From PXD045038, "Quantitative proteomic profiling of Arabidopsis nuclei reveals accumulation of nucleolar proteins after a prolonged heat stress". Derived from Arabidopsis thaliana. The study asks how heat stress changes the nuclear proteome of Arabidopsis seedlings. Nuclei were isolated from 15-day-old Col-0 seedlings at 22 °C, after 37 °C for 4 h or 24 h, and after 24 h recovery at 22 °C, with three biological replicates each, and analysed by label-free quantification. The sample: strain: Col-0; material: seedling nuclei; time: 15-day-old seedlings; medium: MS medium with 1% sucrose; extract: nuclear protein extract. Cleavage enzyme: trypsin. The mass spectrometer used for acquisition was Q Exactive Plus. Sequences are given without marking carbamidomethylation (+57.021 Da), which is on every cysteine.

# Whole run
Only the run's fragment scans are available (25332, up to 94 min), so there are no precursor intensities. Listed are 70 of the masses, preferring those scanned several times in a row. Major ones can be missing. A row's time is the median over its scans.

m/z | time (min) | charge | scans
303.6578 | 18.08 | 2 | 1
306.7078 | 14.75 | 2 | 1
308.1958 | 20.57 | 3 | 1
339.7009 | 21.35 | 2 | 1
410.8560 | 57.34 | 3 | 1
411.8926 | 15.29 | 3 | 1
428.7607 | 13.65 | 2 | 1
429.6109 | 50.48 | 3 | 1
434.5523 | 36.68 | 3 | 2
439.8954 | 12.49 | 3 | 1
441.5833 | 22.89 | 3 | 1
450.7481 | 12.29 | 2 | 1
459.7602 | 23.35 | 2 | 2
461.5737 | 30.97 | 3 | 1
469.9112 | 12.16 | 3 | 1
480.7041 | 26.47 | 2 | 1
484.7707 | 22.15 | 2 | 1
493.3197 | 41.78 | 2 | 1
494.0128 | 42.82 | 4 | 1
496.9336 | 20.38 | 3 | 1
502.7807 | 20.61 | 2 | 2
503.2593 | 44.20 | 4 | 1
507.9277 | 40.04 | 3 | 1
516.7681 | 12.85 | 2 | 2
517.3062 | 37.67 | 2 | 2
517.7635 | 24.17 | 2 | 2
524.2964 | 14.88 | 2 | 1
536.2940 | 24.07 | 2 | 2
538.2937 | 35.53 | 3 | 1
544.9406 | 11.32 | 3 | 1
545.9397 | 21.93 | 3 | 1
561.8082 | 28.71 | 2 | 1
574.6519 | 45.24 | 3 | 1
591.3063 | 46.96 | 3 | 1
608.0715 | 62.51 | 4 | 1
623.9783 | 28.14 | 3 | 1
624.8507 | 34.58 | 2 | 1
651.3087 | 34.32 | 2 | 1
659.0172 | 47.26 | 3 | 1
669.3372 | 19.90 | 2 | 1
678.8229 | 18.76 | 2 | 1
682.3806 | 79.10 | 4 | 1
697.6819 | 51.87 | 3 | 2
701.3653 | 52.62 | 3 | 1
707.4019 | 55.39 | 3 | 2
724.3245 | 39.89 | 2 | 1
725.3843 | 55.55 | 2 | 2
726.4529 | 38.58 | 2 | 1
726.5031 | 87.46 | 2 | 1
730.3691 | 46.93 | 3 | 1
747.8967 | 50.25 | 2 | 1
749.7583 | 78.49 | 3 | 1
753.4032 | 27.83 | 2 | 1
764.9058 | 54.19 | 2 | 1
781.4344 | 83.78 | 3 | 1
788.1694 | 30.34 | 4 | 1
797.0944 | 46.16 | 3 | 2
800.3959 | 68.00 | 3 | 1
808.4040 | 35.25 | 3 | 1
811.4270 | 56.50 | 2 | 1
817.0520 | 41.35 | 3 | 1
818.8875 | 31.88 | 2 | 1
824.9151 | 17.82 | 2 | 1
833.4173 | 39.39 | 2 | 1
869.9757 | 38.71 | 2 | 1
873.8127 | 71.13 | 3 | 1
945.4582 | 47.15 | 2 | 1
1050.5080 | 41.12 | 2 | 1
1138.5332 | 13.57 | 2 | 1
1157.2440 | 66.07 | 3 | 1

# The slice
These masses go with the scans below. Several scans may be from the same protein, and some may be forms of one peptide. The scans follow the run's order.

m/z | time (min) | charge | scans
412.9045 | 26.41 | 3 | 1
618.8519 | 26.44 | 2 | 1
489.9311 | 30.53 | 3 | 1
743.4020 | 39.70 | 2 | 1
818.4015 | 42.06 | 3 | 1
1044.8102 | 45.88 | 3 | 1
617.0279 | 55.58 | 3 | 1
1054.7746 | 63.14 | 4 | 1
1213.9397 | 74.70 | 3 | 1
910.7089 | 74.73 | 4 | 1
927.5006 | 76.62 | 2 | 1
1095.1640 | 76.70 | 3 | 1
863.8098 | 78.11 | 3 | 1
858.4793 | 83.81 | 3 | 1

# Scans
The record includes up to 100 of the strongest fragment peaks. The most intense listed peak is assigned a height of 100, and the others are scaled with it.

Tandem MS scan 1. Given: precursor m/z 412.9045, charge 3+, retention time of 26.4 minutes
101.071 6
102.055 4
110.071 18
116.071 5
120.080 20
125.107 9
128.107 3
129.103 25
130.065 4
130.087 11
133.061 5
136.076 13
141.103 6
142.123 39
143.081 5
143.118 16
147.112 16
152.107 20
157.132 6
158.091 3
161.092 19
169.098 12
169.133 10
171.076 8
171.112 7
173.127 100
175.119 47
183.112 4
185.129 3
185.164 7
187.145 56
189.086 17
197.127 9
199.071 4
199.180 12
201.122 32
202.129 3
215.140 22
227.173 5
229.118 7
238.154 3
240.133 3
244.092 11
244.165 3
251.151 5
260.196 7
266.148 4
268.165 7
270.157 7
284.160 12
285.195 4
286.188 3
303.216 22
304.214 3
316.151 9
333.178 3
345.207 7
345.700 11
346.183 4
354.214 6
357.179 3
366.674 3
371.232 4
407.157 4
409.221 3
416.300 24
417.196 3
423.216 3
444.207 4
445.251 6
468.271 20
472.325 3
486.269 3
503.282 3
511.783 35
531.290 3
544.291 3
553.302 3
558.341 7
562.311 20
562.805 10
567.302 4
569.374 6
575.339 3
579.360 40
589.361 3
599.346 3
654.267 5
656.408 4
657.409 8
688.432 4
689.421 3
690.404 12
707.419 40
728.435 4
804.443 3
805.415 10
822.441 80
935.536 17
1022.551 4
Peak identities:
| m/z | ion |
|---|---|
| 101.071 | Imm-Q |
| 136.076 | Imm-Y |
| 158.091 | y1-NH3 |
| 161.092 | TS-CO internal |
| 171.076 | TS-H2O internal |
| 173.127 | SL-CO internal |
| 175.119 | y1 |
| 183.112 | SL-H2O internal |
| 187.145 | a2 |
| 189.086 | TS internal |
| 197.127 | b2-H2O |
| 201.122 | SL internal |
| 215.140 | b2 |
| 229.118 | LD internal |
| 244.092 | DQ internal |
| 284.160 | b3-H2O |
| 286.188 | y2-NH3 |
| 303.216 | y2 |
| 316.151 | SLD internal |
| 345.700 | y5-NH3 2+ |
| 354.214 | y5 2+ |
| 357.179 | LDQ internal |
| 407.157 | DQY internal |
| 416.300 | y3 |
| 417.196 | TSLD internal |
| 444.207 | SLDQ internal |
| 468.271 | y7 2+ |
| 503.282 | y8-NH3 2+ |
| 511.783 | y8 2+ |
| 553.302 | y9-H2O 2+ |
| 562.311 | y9 2+ |
| 579.360 | y4 |
| 690.404 | y5-NH3 |
| 707.419 | y5 |
| 804.443 | y6-H2O |
| 805.415 | y6-NH3 |
| 822.441 | y6 |
| 935.536 | y7 |
| 1022.551 | y8 |
Call: LTSLDQYIKR (99%)
From: Endoplasmin homolog (HSP90-7, Q9STX5)

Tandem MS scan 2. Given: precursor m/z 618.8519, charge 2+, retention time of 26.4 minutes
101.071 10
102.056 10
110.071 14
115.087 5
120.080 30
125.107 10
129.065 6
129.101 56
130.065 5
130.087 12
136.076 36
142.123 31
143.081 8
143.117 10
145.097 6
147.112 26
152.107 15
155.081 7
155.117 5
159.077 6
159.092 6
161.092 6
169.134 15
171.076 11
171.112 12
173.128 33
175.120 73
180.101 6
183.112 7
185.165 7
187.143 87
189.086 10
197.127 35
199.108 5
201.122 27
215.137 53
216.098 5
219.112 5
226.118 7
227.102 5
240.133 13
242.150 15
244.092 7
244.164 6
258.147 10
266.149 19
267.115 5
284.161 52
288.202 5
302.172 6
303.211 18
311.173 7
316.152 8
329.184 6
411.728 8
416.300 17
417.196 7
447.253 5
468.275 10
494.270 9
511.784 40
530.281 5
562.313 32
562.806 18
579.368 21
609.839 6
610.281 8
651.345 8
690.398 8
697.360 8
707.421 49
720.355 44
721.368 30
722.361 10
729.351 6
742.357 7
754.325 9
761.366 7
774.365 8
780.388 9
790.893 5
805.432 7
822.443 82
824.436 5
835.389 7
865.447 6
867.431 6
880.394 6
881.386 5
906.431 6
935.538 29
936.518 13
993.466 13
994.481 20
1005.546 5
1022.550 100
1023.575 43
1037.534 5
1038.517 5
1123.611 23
Same neutral mass as scan 1, at another charge and at about the same time. Shared peaks include that scan's y4, y5, y6, y7, y7 2+, y8, y8 2+ and y9 2+.
Peak identities:
| m/z | ion |
|---|---|
| 101.071 | Imm-Q |
| 136.076 | Imm-Y |
| 161.092 | TS-CO internal |
| 171.076 | TS-H2O internal |
| 173.128 | SL-CO internal |
| 175.120 | y1 |
| 183.112 | SL-H2O internal |
| 187.143 | a2 |
| 189.086 | TS internal |
| 197.127 | b2-H2O |
| 201.122 | SL internal |
| 215.137 | b2 |
| 216.098 | DQ-CO internal |
| 244.092 | DQ internal |
| 284.161 | b3-H2O |
| 302.172 | b3 |
| 303.211 | y2 |
| 316.152 | SLD internal |
| 411.728 | y6 2+ |
| 416.300 | y3 |
| 417.196 | TSLD internal |
| 468.275 | y7 2+ |
| 511.784 | y8 2+ |
| 530.281 | b5 |
| 562.313 | y9 2+ |
| 579.368 | y4 |
| 609.839 | precursor-H2O 2+ |
| 690.398 | y5-NH3 |
| 707.421 | y5 |
| 805.432 | y6-NH3 |
| 822.443 | y6 |
| 935.538 | y7 |
| 1005.546 | y8-NH3 |
| 1022.550 | y8 |
| 1123.611 | y9 |
Call: LTSLDQYIKR (99%)
From: Endoplasmin homolog (HSP90-7, Q9STX5)

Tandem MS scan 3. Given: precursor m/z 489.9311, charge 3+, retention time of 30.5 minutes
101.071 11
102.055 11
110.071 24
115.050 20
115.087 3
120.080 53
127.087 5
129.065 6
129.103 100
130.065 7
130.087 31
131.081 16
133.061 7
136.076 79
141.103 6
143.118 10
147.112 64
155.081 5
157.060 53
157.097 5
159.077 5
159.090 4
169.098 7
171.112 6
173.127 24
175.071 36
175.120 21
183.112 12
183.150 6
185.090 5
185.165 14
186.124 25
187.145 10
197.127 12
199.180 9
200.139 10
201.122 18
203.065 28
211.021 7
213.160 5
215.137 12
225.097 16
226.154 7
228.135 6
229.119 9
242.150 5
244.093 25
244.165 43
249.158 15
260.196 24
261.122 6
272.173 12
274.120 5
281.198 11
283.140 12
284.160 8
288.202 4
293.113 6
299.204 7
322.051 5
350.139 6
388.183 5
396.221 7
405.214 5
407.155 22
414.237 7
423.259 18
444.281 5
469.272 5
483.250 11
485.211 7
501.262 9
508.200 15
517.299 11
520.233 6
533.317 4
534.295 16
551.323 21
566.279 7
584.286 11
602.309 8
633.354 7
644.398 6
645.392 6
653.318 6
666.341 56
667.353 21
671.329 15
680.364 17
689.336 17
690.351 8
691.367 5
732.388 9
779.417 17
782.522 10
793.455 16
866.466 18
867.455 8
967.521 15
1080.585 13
Peak identities:
| m/z | ion |
|---|---|
| 101.071 | Imm-Q |
| 129.103 | y1-H2O |
| 130.087 | y1-NH3 |
| 136.076 | Imm-Y |
| 147.112 | y1 |
| 175.071 | a2 |
| 203.065 | b2 |
| 260.196 | y2 |
| 299.204 | GKL internal |
| 388.183 | b4 |
| 405.214 | QYI internal |
| 407.155 | DQY internal |
| 423.259 | y3 |
| 483.250 | b5-H2O |
| 501.262 | b5 |
| 534.295 | y4-NH3 |
| 551.323 | y4 |
| 602.309 | b6 |
| 633.354 | y11 2+ |
| 666.341 | y5 |
| 671.329 | b7-H2O |
| 689.336 | b7 |
| 779.417 | y6 |
| 866.466 | y7 |
| 967.521 | y8 |
| 1080.585 | y9 |
Call: SDGKLTSLDQYIK (99%)
From: Endoplasmin homolog (HSP90-7, Q9STX5)

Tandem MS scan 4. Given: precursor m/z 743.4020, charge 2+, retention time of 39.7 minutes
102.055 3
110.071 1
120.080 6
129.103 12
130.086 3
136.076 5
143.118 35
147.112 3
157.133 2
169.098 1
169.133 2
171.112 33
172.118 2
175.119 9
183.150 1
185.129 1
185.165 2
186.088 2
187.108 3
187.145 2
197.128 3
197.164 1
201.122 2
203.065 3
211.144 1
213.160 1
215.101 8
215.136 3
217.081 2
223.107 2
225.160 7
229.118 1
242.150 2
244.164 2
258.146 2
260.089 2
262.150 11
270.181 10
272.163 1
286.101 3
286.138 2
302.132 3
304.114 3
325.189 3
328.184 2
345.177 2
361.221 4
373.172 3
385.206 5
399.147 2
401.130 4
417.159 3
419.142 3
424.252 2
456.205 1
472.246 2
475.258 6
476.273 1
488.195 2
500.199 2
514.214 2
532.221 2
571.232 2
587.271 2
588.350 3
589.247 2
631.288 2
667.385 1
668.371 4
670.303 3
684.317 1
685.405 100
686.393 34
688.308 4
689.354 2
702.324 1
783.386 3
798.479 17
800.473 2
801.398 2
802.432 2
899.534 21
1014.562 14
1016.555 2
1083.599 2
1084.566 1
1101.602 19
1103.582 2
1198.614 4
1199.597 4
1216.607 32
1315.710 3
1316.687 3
Peak identities:
| m/z | ion |
|---|---|
| 143.118 | a2 |
| 169.098 | VS-H2O internal |
| 171.112 | b2 |
| 175.119 | y1 |
| 183.150 | LP-CO internal |
| 185.165 | LV-CO internal |
| 187.108 | VS internal |
| 203.065 | DS internal |
| 211.144 | LP internal |
| 213.160 | LV internal |
| 215.101 | VD internal |
| 217.081 | DT internal |
| 262.150 | y2 |
| 270.181 | b3 |
| 286.101 | SDT-H2O internal |
| 304.114 | SDT internal |
| 325.189 | PLN internal |
| 361.221 | y3 |
| 385.206 | b4 |
| 419.142 | DSDT internal |
| 472.246 | b5 |
| 475.258 | y4 |
| 587.271 | b6 |
| 588.350 | y5 |
| 667.385 | y6-H2O |
| 668.371 | y6-NH3 |
| 670.303 | b7-H2O |
| 685.405 | y6 |
| 688.308 | b7 |
| 783.386 | b8-H2O |
| 798.479 | y7 |
| 801.398 | b8 |
| 899.534 | y8 |
| 1014.562 | y9 |
| 1083.599 | y10-H2O |
| 1084.566 | y10-NH3 |
| 1101.602 | y10 |
| 1198.614 | y11-H2O |
| 1199.597 | y11-NH3 |
| 1216.607 | y11 |
| 1315.710 | y12 |
Call: GLVDSDTLPLNVSR (99%)
From: Endoplasmin homolog (HSP90-7, Q9STX5)

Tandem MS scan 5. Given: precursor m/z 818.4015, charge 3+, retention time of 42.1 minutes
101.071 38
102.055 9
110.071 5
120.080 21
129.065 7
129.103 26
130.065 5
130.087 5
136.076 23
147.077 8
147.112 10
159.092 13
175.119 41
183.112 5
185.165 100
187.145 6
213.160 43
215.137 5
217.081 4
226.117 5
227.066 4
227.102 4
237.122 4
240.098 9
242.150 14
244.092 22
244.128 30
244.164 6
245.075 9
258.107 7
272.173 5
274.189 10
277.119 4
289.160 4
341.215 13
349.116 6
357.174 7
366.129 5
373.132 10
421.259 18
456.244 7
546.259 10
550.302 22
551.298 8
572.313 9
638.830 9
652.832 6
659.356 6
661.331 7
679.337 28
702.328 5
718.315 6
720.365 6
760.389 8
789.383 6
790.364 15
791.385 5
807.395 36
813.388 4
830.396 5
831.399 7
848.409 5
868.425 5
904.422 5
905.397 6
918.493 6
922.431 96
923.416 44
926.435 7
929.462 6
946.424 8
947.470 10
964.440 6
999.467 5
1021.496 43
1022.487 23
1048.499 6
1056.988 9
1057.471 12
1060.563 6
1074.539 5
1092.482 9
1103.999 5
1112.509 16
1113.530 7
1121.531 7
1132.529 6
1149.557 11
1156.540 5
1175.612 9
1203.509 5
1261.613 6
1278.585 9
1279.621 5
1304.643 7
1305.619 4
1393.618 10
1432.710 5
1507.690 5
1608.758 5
Peak identities:
| m/z | ion |
|---|---|
| 101.071 | Imm-Q |
| 102.055 | Imm-E |
| 120.080 | Imm-F |
| 175.119 | y1 |
| 185.165 | a2 |
| 213.160 | b2 |
| 217.081 | DE-CO internal |
| 227.066 | DE-H2O internal |
| 240.098 | EQ-H2O internal |
| 242.150 | LQ internal |
| 244.092 | QD internal |
| 244.128 | DK internal |
| 245.075 | DE internal |
| 258.107 | EQ internal |
| 274.189 | y2 |
| 277.119 | EF internal |
| 341.215 | b3 |
| 421.259 | y3 |
| 456.244 | b4 |
| 550.302 | y4 |
| 652.832 | b11 2+ |
| 661.331 | y5-H2O |
| 679.337 | y5 |
| 789.383 | y6-H2O |
| 790.364 | y6-NH3 |
| 807.395 | y6 |
| 868.425 | y14 2+ |
| 904.422 | y7-H2O |
| 905.397 | y7-NH3 |
| 922.431 | y7 |
| 929.462 | b8-H2O |
| 947.470 | b8 |
| 999.467 | y16 2+ |
| 1021.496 | y8 |
| 1056.988 | y17 2+ |
| 1060.563 | b9 |
| 1112.509 | y18-NH3 2+ |
| 1132.529 | y9-NH3 |
| 1149.557 | y9 |
| 1175.612 | b10 |
| 1278.585 | y10 |
| 1304.643 | b11 |
| 1393.618 | y11 |
| 1432.710 | b12 |
Call: VLQDFDKTLDEQVDQEEFVR (99%)
From: Sodium/calcium exchanger NCL (NCL, Q8L636)

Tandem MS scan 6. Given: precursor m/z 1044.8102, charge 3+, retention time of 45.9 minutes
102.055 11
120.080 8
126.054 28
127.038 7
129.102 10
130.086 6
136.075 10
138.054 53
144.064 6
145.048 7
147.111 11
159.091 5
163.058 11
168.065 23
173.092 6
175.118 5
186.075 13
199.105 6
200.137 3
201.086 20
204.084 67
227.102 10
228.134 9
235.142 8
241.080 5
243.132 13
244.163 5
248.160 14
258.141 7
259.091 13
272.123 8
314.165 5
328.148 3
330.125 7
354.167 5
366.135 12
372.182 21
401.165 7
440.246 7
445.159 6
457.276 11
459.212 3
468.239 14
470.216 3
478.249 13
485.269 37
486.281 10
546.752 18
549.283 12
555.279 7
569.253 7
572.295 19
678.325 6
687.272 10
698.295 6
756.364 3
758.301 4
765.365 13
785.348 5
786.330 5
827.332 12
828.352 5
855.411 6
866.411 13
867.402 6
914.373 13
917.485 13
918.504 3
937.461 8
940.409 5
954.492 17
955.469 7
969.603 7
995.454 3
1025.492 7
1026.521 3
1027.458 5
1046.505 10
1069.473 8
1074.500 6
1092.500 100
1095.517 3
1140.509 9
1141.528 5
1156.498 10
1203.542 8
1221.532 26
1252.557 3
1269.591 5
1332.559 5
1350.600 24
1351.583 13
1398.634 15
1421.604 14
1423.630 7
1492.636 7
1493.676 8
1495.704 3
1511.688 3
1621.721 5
Peak identities:
| m/z | ion |
|---|---|
| 102.055 | Imm-E |
| 129.102 | y1-H2O |
| 130.086 | y1-NH3 |
| 147.111 | y1 |
| 173.092 | AT internal |
| 199.105 | EP-CO internal |
| 200.137 | LN-CO internal |
| 201.086 | EA internal |
| 227.102 | EP internal |
| 228.134 | LN internal |
| 241.080 | EE-H2O internal |
| 243.132 | EI internal |
| 248.160 | y2 |
| 258.141 | b3 |
| 259.091 | EE internal |
| 272.123 | EAA internal |
| 328.148 | PET internal |
| 330.125 | AEE internal |
| 372.182 | b4 |
| 401.165 | EAAE internal |
| 457.276 | a5 |
| 468.239 | b5-NH3 |
| 478.249 | y4 |
| 485.269 | b5 |
| 546.752 | y10 2+ |
| 549.283 | y5 |
| 555.279 | b6-NH3 |
| 569.253 | PDAVAD internal |
| 572.295 | b6 |
| 678.325 | y6 |
| 765.365 | y7 |
| 855.411 | b9 |
| 866.411 | y8 |
| 937.461 | b10-NH3 |
| 954.492 | b10 |
| 995.454 | y9 |
| 1074.500 | y10-H2O |
| 1092.500 | y10 |
| 1203.542 | y11-H2O |
| 1221.532 | y11 |
| 1252.557 | b13-NH3 |
| 1269.591 | b13 |
| 1332.559 | y12-H2O |
| 1350.600 | y12 |
| 1398.634 | b14 |
| 1421.604 | y13 |
| 1492.636 | y14 |
| 1493.676 | b15-H2O |
| 1511.688 | b15 |
| 1621.721 | y15 |
Call: SGLNISPDAVADEEIEAAEEPETSEATETK (99%)
From: Endoplasmin homolog (HSP90-7, Q9STX5)

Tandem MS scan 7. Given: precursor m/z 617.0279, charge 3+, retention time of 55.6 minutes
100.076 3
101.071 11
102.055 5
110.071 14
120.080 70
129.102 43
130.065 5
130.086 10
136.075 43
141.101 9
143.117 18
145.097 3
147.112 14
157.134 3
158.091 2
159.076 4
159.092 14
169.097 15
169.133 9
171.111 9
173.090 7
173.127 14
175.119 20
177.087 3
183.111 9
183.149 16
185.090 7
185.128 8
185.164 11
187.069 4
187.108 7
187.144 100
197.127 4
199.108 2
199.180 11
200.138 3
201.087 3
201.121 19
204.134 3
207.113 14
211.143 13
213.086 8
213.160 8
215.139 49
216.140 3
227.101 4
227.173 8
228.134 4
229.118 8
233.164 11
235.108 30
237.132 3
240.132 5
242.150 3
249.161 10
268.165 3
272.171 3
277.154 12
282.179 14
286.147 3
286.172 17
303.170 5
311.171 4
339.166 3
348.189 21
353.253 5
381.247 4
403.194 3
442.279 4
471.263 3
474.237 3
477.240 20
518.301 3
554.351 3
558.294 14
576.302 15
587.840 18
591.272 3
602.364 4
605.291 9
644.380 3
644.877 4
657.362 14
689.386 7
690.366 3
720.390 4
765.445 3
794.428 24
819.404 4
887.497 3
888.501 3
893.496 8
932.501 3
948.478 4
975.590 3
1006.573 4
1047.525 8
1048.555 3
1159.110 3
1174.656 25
Peak identities:
| m/z | ion |
|---|---|
| 101.071 | Imm-Q |
| 110.071 | Imm-H |
| 136.075 | Imm-Y |
| 158.091 | y1-NH3 |
| 175.119 | y1 |
| 187.144 | a2 |
| 197.127 | b2-H2O |
| 215.139 | b2 |
| 268.165 | b3-H2O |
| 272.171 | y2 |
| 282.179 | LPA internal |
| 286.172 | b3 |
| 348.189 | LAY internal |
| 381.247 | PALV internal |
| 471.263 | y4 |
| 558.294 | y5 |
| 587.840 | y11 2+ |
| 644.380 | y12 2+ |
| 644.877 | y12 2+ M+1 |
| 657.362 | y6 |
| 794.428 | y7 |
| 893.496 | y8 |
| 1006.573 | y9 |
| 1174.656 | y11 |
Call: TLAYLLPALVHVSAQPR (99%)
From: DEAD-box ATP-dependent RNA helicase 30 (RH30, Q8W4R3)

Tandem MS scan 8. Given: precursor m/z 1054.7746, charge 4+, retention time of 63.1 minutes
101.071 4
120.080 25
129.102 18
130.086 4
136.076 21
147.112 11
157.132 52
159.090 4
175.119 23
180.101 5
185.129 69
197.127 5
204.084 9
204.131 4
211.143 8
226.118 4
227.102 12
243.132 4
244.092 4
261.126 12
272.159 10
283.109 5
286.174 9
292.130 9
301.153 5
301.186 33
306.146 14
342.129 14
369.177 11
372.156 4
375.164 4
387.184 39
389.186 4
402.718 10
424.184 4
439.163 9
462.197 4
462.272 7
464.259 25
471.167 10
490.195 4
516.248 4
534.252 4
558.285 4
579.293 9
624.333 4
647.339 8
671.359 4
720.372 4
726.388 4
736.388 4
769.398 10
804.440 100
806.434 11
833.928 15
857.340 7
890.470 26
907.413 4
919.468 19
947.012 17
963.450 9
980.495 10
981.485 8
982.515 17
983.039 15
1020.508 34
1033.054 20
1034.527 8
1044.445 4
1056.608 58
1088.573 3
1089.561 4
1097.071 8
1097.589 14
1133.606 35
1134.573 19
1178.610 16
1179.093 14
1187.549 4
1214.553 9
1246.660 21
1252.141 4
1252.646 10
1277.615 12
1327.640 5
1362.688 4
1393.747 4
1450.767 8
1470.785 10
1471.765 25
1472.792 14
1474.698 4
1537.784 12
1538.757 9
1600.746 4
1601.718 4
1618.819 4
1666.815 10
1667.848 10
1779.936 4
Peak identities:
| m/z | ion |
|---|---|
| 101.071 | Imm-Q |
| 120.080 | Imm-F |
| 136.076 | Imm-Y |
| 157.132 | a2 |
| 175.119 | y1 |
| 185.129 | b2 |
| 227.102 | PE internal |
| 243.132 | IE internal |
| 261.126 | LM[+15.9949] internal |
| 272.159 | b3 |
| 286.174 | TAL internal |
| 292.130 | YQ internal |
| 301.153 | TAQ internal |
| 342.129 | DPE internal |
| 369.177 | b4-H2O |
| 387.184 | b4 |
| 389.186 | QLM[+15.9949] internal |
| 402.718 | y7 2+ |
| 439.163 | M[+15.9949]YQ internal |
| 464.259 | y4 |
| 558.285 | y10-H2O 2+ |
| 579.293 | y5 |
| 769.398 | y14 2+ |
| 804.440 | y7 |
| 833.928 | y15 2+ |
| 857.340 | b8 |
| 890.470 | y16 2+ |
| 919.468 | y8 |
| 947.012 | y17 2+ |
| 982.515 | y18 2+ |
| 1020.508 | y9 |
| 1033.054 | y19 2+ |
| 1088.573 | y20-NH3 2+ |
| 1097.071 | y20 2+ |
| 1133.606 | y10 |
| 1178.610 | y21 2+ |
| 1246.660 | y11 |
| 1252.141 | y22 2+ |
| 1252.646 | y22 2+ M+1 |
| 1393.747 | y12 |
| 1450.767 | y13 |
| 1537.784 | y14 |
| 1600.746 | b15 |
| 1666.815 | y15 |
| 1779.936 | y16 |
Call: IASDPEDESVKETAQLM[+15.9949]YQTALIESGFILTDPKDFAAR (50%) or IASDPEDESVKETAQLM[+15.9949]YQTALIESGFLLTDPKDFAAR (50%)
I/L variants: identical fragment masses.
From: Endoplasmin homolog (HSP90-7, Q9STX5)

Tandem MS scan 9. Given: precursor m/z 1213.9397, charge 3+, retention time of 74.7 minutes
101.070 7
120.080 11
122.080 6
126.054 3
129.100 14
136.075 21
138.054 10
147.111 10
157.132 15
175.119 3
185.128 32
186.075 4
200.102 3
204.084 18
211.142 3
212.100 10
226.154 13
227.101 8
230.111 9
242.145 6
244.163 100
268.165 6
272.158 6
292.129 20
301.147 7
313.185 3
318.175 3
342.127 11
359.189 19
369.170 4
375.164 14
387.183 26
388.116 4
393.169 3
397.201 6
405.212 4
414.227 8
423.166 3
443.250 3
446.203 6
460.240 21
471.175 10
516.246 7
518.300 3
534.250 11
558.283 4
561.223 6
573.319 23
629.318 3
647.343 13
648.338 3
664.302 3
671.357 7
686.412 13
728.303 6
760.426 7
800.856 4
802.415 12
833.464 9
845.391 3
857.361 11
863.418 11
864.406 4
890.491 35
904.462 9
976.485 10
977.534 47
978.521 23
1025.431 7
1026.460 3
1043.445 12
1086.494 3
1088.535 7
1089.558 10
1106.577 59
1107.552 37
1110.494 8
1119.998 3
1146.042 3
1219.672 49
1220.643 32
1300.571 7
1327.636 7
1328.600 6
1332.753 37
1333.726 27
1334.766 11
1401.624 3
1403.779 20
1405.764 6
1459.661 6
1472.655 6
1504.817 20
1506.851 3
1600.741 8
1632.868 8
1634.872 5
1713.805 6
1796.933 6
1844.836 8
Peak identities:
| m/z | ion |
|---|---|
| 101.070 | Imm-Q |
| 120.080 | Imm-F |
| 129.100 | y1-H2O |
| 136.075 | Imm-Y |
| 147.111 | y1 |
| 157.132 | a2 |
| 185.128 | b2 |
| 200.102 | AQ internal |
| 212.100 | QT-H2O internal |
| 226.154 | y2-H2O |
| 227.101 | PE internal |
| 230.111 | QT internal |
| 244.163 | y2 |
| 272.158 | b3 |
| 292.129 | YQ internal |
| 301.147 | TAQ internal |
| 313.185 | AQL internal |
| 342.127 | DPE internal |
| 359.189 | y3 |
| 369.170 | b4-H2O |
| 387.183 | b4 |
| 405.212 | SGFI internal |
| 423.166 | MYQ internal |
| 443.250 | LIES internal |
| 460.240 | y4 |
| 573.319 | y5 |
| 686.412 | y6 |
| 728.303 | b7 |
| 800.856 | b15 2+ |
| 833.464 | y7 |
| 857.361 | b8 |
| 890.491 | y8 |
| 977.534 | y9 |
| 1025.431 | b10-H2O |
| 1043.445 | b10 |
| 1088.535 | y10-H2O |
| 1089.558 | y10-NH3 |
| 1106.577 | y10 |
| 1110.494 | b20-NH3 2+ |
| 1146.042 | b21-NH3 2+ |
| 1219.672 | y11 |
| 1300.571 | b12 |
| 1332.753 | y12 |
| 1401.624 | b13 |
| 1403.779 | y13 |
| 1472.655 | b14 |
| 1504.817 | y14 |
| 1600.741 | b15 |
| 1632.868 | y15 |
| 1713.805 | b16 |
| 1844.836 | b17 |
Call: IASDPEDESVKETAQLMYQTALIESGFILTDPK (50%) or IASDPEDESVKETAQLMYQTALIESGFLLTDPK (50%)
I/L variants: identical fragment masses.
From: Endoplasmin homolog (HSP90-7, Q9STX5)

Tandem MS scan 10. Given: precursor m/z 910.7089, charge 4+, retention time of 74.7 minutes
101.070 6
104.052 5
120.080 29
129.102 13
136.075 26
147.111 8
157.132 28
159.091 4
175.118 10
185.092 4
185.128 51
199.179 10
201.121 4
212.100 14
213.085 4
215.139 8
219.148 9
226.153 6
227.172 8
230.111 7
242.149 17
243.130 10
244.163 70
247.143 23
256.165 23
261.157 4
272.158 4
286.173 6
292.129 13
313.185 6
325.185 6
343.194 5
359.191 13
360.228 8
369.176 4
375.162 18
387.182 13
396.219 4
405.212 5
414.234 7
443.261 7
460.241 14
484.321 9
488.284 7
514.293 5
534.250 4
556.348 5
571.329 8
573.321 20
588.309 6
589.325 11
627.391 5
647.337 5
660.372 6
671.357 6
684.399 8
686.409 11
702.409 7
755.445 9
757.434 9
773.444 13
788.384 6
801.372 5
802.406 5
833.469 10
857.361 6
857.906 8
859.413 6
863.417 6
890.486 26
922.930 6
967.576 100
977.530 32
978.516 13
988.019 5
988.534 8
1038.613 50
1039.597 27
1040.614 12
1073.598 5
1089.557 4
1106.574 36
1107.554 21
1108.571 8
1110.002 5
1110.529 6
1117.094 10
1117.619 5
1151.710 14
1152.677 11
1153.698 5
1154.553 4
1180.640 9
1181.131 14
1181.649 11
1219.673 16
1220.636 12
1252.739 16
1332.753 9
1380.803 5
Peak identities:
| m/z | ion |
|---|---|
| 101.070 | Imm-Q |
| 104.052 | Imm-M |
| 120.080 | Imm-F |
| 129.102 | y1-H2O |
| 136.075 | Imm-Y |
| 147.111 | y1 |
| 157.132 | a2 |
| 185.128 | b2 |
| 226.153 | y2-H2O |
| 244.163 | y2 |
| 272.158 | b3 |
| 286.173 | TAL internal |
| 292.129 | SGF internal |
| 313.185 | AQL internal |
| 359.191 | y3 |
| 369.176 | b4-H2O |
| 387.182 | b4 |
| 405.212 | SGFI internal |
| 414.234 | TAQL internal |
| 460.241 | y4 |
| 573.321 | y5 |
| 686.409 | y6 |
| 833.469 | y7 |
| 857.361 | b8 |
| 890.486 | y8 |
| 922.930 | b17 2+ |
| 977.530 | y9 |
| 1089.557 | y10-NH3 |
| 1106.574 | y10 |
| 1110.002 | b20-H2O 2+ |
| 1154.553 | b21 2+ |
| 1219.673 | y11 |
| 1332.753 | y12 |
Call: IASDPEDESVKETAQLMYQTALIESGFILTDPK (50%) or IASDPEDESVKETAQLMYQTALIESGFLLTDPK (50%)
I/L variants: identical fragment masses.
From: Endoplasmin homolog (HSP90-7, Q9STX5)

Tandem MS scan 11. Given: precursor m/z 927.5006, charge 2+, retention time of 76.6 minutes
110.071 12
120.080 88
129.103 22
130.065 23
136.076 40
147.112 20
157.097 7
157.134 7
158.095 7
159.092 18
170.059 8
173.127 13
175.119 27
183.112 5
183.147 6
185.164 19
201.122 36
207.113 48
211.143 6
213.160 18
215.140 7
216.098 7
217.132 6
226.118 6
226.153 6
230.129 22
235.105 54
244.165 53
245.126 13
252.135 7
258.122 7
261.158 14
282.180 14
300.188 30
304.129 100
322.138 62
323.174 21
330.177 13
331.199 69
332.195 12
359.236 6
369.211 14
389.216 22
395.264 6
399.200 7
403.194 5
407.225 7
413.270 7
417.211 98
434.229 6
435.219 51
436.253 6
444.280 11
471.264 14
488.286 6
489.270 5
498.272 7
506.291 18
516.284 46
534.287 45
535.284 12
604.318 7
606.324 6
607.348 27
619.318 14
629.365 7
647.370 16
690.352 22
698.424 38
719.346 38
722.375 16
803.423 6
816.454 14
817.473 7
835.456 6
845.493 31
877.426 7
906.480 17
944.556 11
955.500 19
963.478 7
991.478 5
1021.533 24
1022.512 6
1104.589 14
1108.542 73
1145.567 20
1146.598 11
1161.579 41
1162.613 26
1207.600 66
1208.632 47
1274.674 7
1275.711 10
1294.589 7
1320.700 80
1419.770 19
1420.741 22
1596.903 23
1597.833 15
Peak identities:
| m/z | ion |
|---|---|
| 120.080 | Imm-F |
| 129.103 | y1-H2O |
| 136.076 | Imm-Y |
| 147.112 | y1 |
| 173.127 | SL-CO internal |
| 183.112 | SL-H2O internal |
| 185.164 | LV-CO internal |
| 201.122 | SL internal |
| 207.113 | a2 |
| 213.160 | LV internal |
| 226.153 | y2-H2O |
| 235.105 | b2 |
| 244.165 | y2 |
| 282.180 | SLV-H2O internal |
| 300.188 | SLV internal |
| 304.129 | b3-H2O |
| 322.138 | b3 |
| 331.199 | y3 |
| 407.225 | a4 |
| 417.211 | b4-H2O |
| 435.219 | b4 |
| 444.280 | y4 |
| 506.291 | a5 |
| 516.284 | b5-H2O |
| 534.287 | b5 |
| 604.318 | y11 2+ |
| 607.348 | y5 |
| 629.365 | b6-H2O |
| 647.370 | b6 |
| 722.375 | y6 |
| 835.456 | y7 |
| 906.480 | y8 |
| 1021.533 | y9 |
| 1108.542 | y10 |
| 1207.600 | y11 |
| 1320.700 | y12 |
| 1419.770 | y13 |
Call: SFSLVIVSDALDYLSPK (99%)
From: Probable pectin methylesterase CGR2 (CGR2, Q9M2Y6)

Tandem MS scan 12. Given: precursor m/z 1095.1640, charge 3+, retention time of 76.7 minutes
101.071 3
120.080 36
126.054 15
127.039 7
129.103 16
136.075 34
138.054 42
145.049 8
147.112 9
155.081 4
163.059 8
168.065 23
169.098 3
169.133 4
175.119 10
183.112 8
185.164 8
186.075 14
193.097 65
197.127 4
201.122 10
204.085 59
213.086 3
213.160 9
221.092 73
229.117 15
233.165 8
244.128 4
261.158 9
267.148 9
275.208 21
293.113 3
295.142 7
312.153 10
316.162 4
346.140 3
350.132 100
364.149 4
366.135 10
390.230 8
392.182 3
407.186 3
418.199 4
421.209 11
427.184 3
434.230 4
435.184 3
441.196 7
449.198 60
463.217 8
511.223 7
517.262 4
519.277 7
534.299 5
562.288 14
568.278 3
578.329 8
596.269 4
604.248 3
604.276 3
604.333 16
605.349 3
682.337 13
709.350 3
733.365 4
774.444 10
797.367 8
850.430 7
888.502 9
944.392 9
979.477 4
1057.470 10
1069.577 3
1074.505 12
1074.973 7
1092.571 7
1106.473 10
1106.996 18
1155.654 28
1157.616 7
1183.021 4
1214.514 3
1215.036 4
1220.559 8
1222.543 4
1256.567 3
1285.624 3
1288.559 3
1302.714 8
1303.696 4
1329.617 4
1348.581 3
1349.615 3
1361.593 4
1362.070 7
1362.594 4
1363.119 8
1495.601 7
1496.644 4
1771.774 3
Peak identities:
| m/z | ion |
|---|---|
| 101.071 | Imm-Q |
| 120.080 | Imm-F |
| 129.103 | y1-H2O |
| 136.075 | Imm-Y |
| 147.112 | y1 |
| 169.133 | PV-CO internal |
| 185.164 | VI-CO internal |
| 193.097 | a2 |
| 197.127 | PV internal |
| 201.122 | EV-CO internal |
| 213.086 | DP internal |
| 213.160 | VI internal |
| 221.092 | b2 |
| 229.117 | EV internal |
| 233.165 | IF-CO internal |
| 244.128 | DK internal |
| 261.158 | IF internal |
| 267.148 | FF-CO internal |
| 275.208 | y2 |
| 293.113 | YE internal |
| 295.142 | FF internal |
| 312.153 | DPV internal |
| 346.140 | FTD-H2O internal |
| 350.132 | b3 |
| 364.149 | FTD internal |
| 390.230 | y3 |
| 392.182 | YEV internal |
| 421.209 | a4 |
| 441.196 | PVDE internal |
| 449.198 | b4 |
| 519.277 | y4 |
| 562.288 | b5 |
| 682.337 | y5 |
| 709.350 | b6 |
| 797.367 | y6 |
| 944.392 | y7 |
| 1057.470 | y8 |
| 1106.473 | y17 2+ |
| 1214.514 | y19 2+ |
| 1220.559 | y9 |
| 1348.581 | y10 |
| 1361.593 | y21 2+ |
| 1771.774 | y13 |
Call: GYEVIFFTDPVDEYLM[+15.9949]QYLM[+15.9949]DYEDKK (99%)
From: Endoplasmin homolog (HSP90-7, Q9STX5)

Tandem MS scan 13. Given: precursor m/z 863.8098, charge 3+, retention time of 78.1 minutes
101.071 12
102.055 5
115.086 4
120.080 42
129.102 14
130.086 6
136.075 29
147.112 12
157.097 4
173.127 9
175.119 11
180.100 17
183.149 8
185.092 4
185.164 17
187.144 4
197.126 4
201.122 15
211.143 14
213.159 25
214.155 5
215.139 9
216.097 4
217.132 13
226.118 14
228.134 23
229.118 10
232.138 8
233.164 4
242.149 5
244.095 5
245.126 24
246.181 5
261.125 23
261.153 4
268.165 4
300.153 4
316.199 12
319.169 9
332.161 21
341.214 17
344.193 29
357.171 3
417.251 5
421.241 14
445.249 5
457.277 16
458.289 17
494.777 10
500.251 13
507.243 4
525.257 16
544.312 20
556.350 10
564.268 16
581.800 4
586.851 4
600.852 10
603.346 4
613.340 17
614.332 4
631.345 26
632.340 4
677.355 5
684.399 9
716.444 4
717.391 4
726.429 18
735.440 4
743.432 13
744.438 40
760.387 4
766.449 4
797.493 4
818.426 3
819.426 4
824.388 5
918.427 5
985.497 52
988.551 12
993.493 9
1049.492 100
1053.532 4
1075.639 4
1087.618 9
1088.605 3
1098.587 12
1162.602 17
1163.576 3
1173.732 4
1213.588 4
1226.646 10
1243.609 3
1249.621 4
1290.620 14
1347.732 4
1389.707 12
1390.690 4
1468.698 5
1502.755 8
Peak identities:
| m/z | ion |
|---|---|
| 101.071 | Imm-Q |
| 120.080 | Imm-F |
| 175.119 | y1 |
| 197.126 | b2-CH4SO |
| 232.138 | y2 |
| 245.126 | y5-H2O 2+ |
| 261.125 | b2 |
| 268.165 | b3-CH4SO |
| 319.169 | y3 |
| 332.161 | b3 |
| 341.214 | IVQ internal |
| 344.193 | PFV internal |
| 417.251 | a4 |
| 445.249 | b4 |
| 457.277 | VIPF internal |
| 507.243 | y5 |
| 525.257 | y10 2+ |
| 556.350 | PFVIV internal |
| 564.268 | y6 |
| 581.800 | y11 2+ |
| 603.346 | a6 |
| 613.340 | b6-H2O |
| 631.345 | b6 |
| 677.355 | y7 |
| 726.429 | b7-H2O |
| 744.438 | b7 |
| 760.387 | y8-CH4SO |
| 824.388 | y8 |
| 985.497 | y10-CH4SO |
| 988.551 | b9 |
| 1049.492 | y10 |
| 1087.618 | b10 |
| 1098.587 | y11-CH4SO |
| 1162.602 | y11 |
| 1226.646 | y12-CH4SO |
| 1389.707 | y13 |
Call: IM[+15.9949]AISVIPFVIVQLPQM[+15.9949]LGSTSGR (99%)
From: Sodium/calcium exchanger NCL (NCL, Q8L636)

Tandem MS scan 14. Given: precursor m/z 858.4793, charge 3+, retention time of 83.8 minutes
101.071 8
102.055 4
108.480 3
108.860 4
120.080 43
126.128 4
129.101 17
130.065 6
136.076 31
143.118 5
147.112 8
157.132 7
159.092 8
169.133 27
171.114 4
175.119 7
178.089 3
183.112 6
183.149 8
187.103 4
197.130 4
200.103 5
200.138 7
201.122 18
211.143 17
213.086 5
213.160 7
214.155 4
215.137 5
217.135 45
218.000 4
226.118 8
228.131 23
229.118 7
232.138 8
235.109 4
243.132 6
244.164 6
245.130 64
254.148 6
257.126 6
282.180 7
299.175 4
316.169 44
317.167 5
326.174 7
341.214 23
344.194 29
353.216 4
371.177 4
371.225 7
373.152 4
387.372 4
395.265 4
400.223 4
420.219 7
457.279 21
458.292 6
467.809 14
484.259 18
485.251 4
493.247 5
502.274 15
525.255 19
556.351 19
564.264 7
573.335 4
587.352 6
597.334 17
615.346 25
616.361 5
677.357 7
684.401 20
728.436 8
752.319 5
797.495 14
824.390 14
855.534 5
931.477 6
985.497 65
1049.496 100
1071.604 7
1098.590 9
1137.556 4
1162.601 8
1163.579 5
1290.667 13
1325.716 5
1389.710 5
Against scan 13, the neutral mass is about 15.99 Da lighter. Recurring here: scan 13's y2, y6, y7, y8, y10, y10 2+, y11 and y13. Moved by the same mass: that scan's b2 to 245.130, b3 to 316.169, b6 to 615.346, b7 to 728.436.
Peak identities:
| m/z | ion |
|---|---|
| 101.071 | Imm-Q |
| 120.080 | Imm-F |
| 175.119 | y1 |
| 217.135 | a2 |
| 232.138 | y2 |
| 245.130 | b2 |
| 316.169 | b3 |
| 341.214 | IVQ internal |
| 344.194 | PFV internal |
| 371.225 | AISV internal |
| 373.152 | PQM[+15.9949] internal |
| 420.219 | y4 |
| 457.279 | VIPF internal |
| 525.255 | y10 2+ |
| 556.351 | PFVIV internal |
| 564.264 | y6 |
| 597.334 | b6-H2O |
| 615.346 | b6 |
| 677.357 | y7 |
| 684.401 | PFVIVQ internal |
| 728.436 | b7 |
| 824.390 | y8 |
| 985.497 | y10-CH4SO |
| 1049.496 | y10 |
| 1098.590 | y11-CH4SO |
| 1162.601 | y11 |
| 1290.667 | y12 |
| 1325.716 | y13-CH4SO |
| 1389.710 | y13 |
Call: IMAISVIPFVIVQLPQM[+15.9949]LGSTSGR (99%)
From: Sodium/calcium exchanger NCL (NCL, Q8L636)

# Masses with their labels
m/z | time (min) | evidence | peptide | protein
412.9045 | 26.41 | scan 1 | LTSLDQYIKR | HSP90-7
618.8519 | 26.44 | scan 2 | LTSLDQYIKR | HSP90-7
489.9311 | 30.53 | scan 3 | SDGKLTSLDQYIK | HSP90-7
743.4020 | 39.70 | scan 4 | GLVDSDTLPLNVSR | HSP90-7
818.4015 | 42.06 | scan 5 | VLQDFDKTLDEQVDQEEFVR | NCL
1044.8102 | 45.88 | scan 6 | SGLNISPDAVADEEIEAAEEPETSEATETK | HSP90-7
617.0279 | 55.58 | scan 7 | TLAYLLPALVHVSAQPR | RH30
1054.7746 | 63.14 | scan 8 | IASDPEDESVKETAQLM[+15.9949]YQTALIESGFILTDPKDFAAR (I or L uncertain) | HSP90-7
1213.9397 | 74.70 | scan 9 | IASDPEDESVKETAQLMYQTALIESGFILTDPK (I or L uncertain) | HSP90-7
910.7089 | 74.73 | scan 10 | IASDPEDESVKETAQLMYQTALIESGFILTDPK (I or L uncertain) | HSP90-7
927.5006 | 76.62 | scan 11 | SFSLVIVSDALDYLSPK | CGR2
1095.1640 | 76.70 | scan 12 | GYEVIFFTDPVDEYLM[+15.9949]QYLM[+15.9949]DYEDKK | HSP90-7
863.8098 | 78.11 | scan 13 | IM[+15.9949]AISVIPFVIVQLPQM[+15.9949]LGSTSGR | NCL
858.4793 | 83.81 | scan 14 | IMAISVIPFVIVQLPQM[+15.9949]LGSTSGR | NCL

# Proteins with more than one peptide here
- Scans 1, 2, 3, 4, 6, 8, 9, 10 and 12: 7 peptides of Endoplasmin homolog (HSP90-7, Q9STX5). These scans cover residues 442-455, 547-560, 592-617, 724-761 and 768-797 of its 823 residues.
- Scans 5, 13 and 14: 2 peptides of Sodium/calcium exchanger NCL (NCL, Q8L636). These scans cover residues 212-235 and 347-366 of its 585 residues.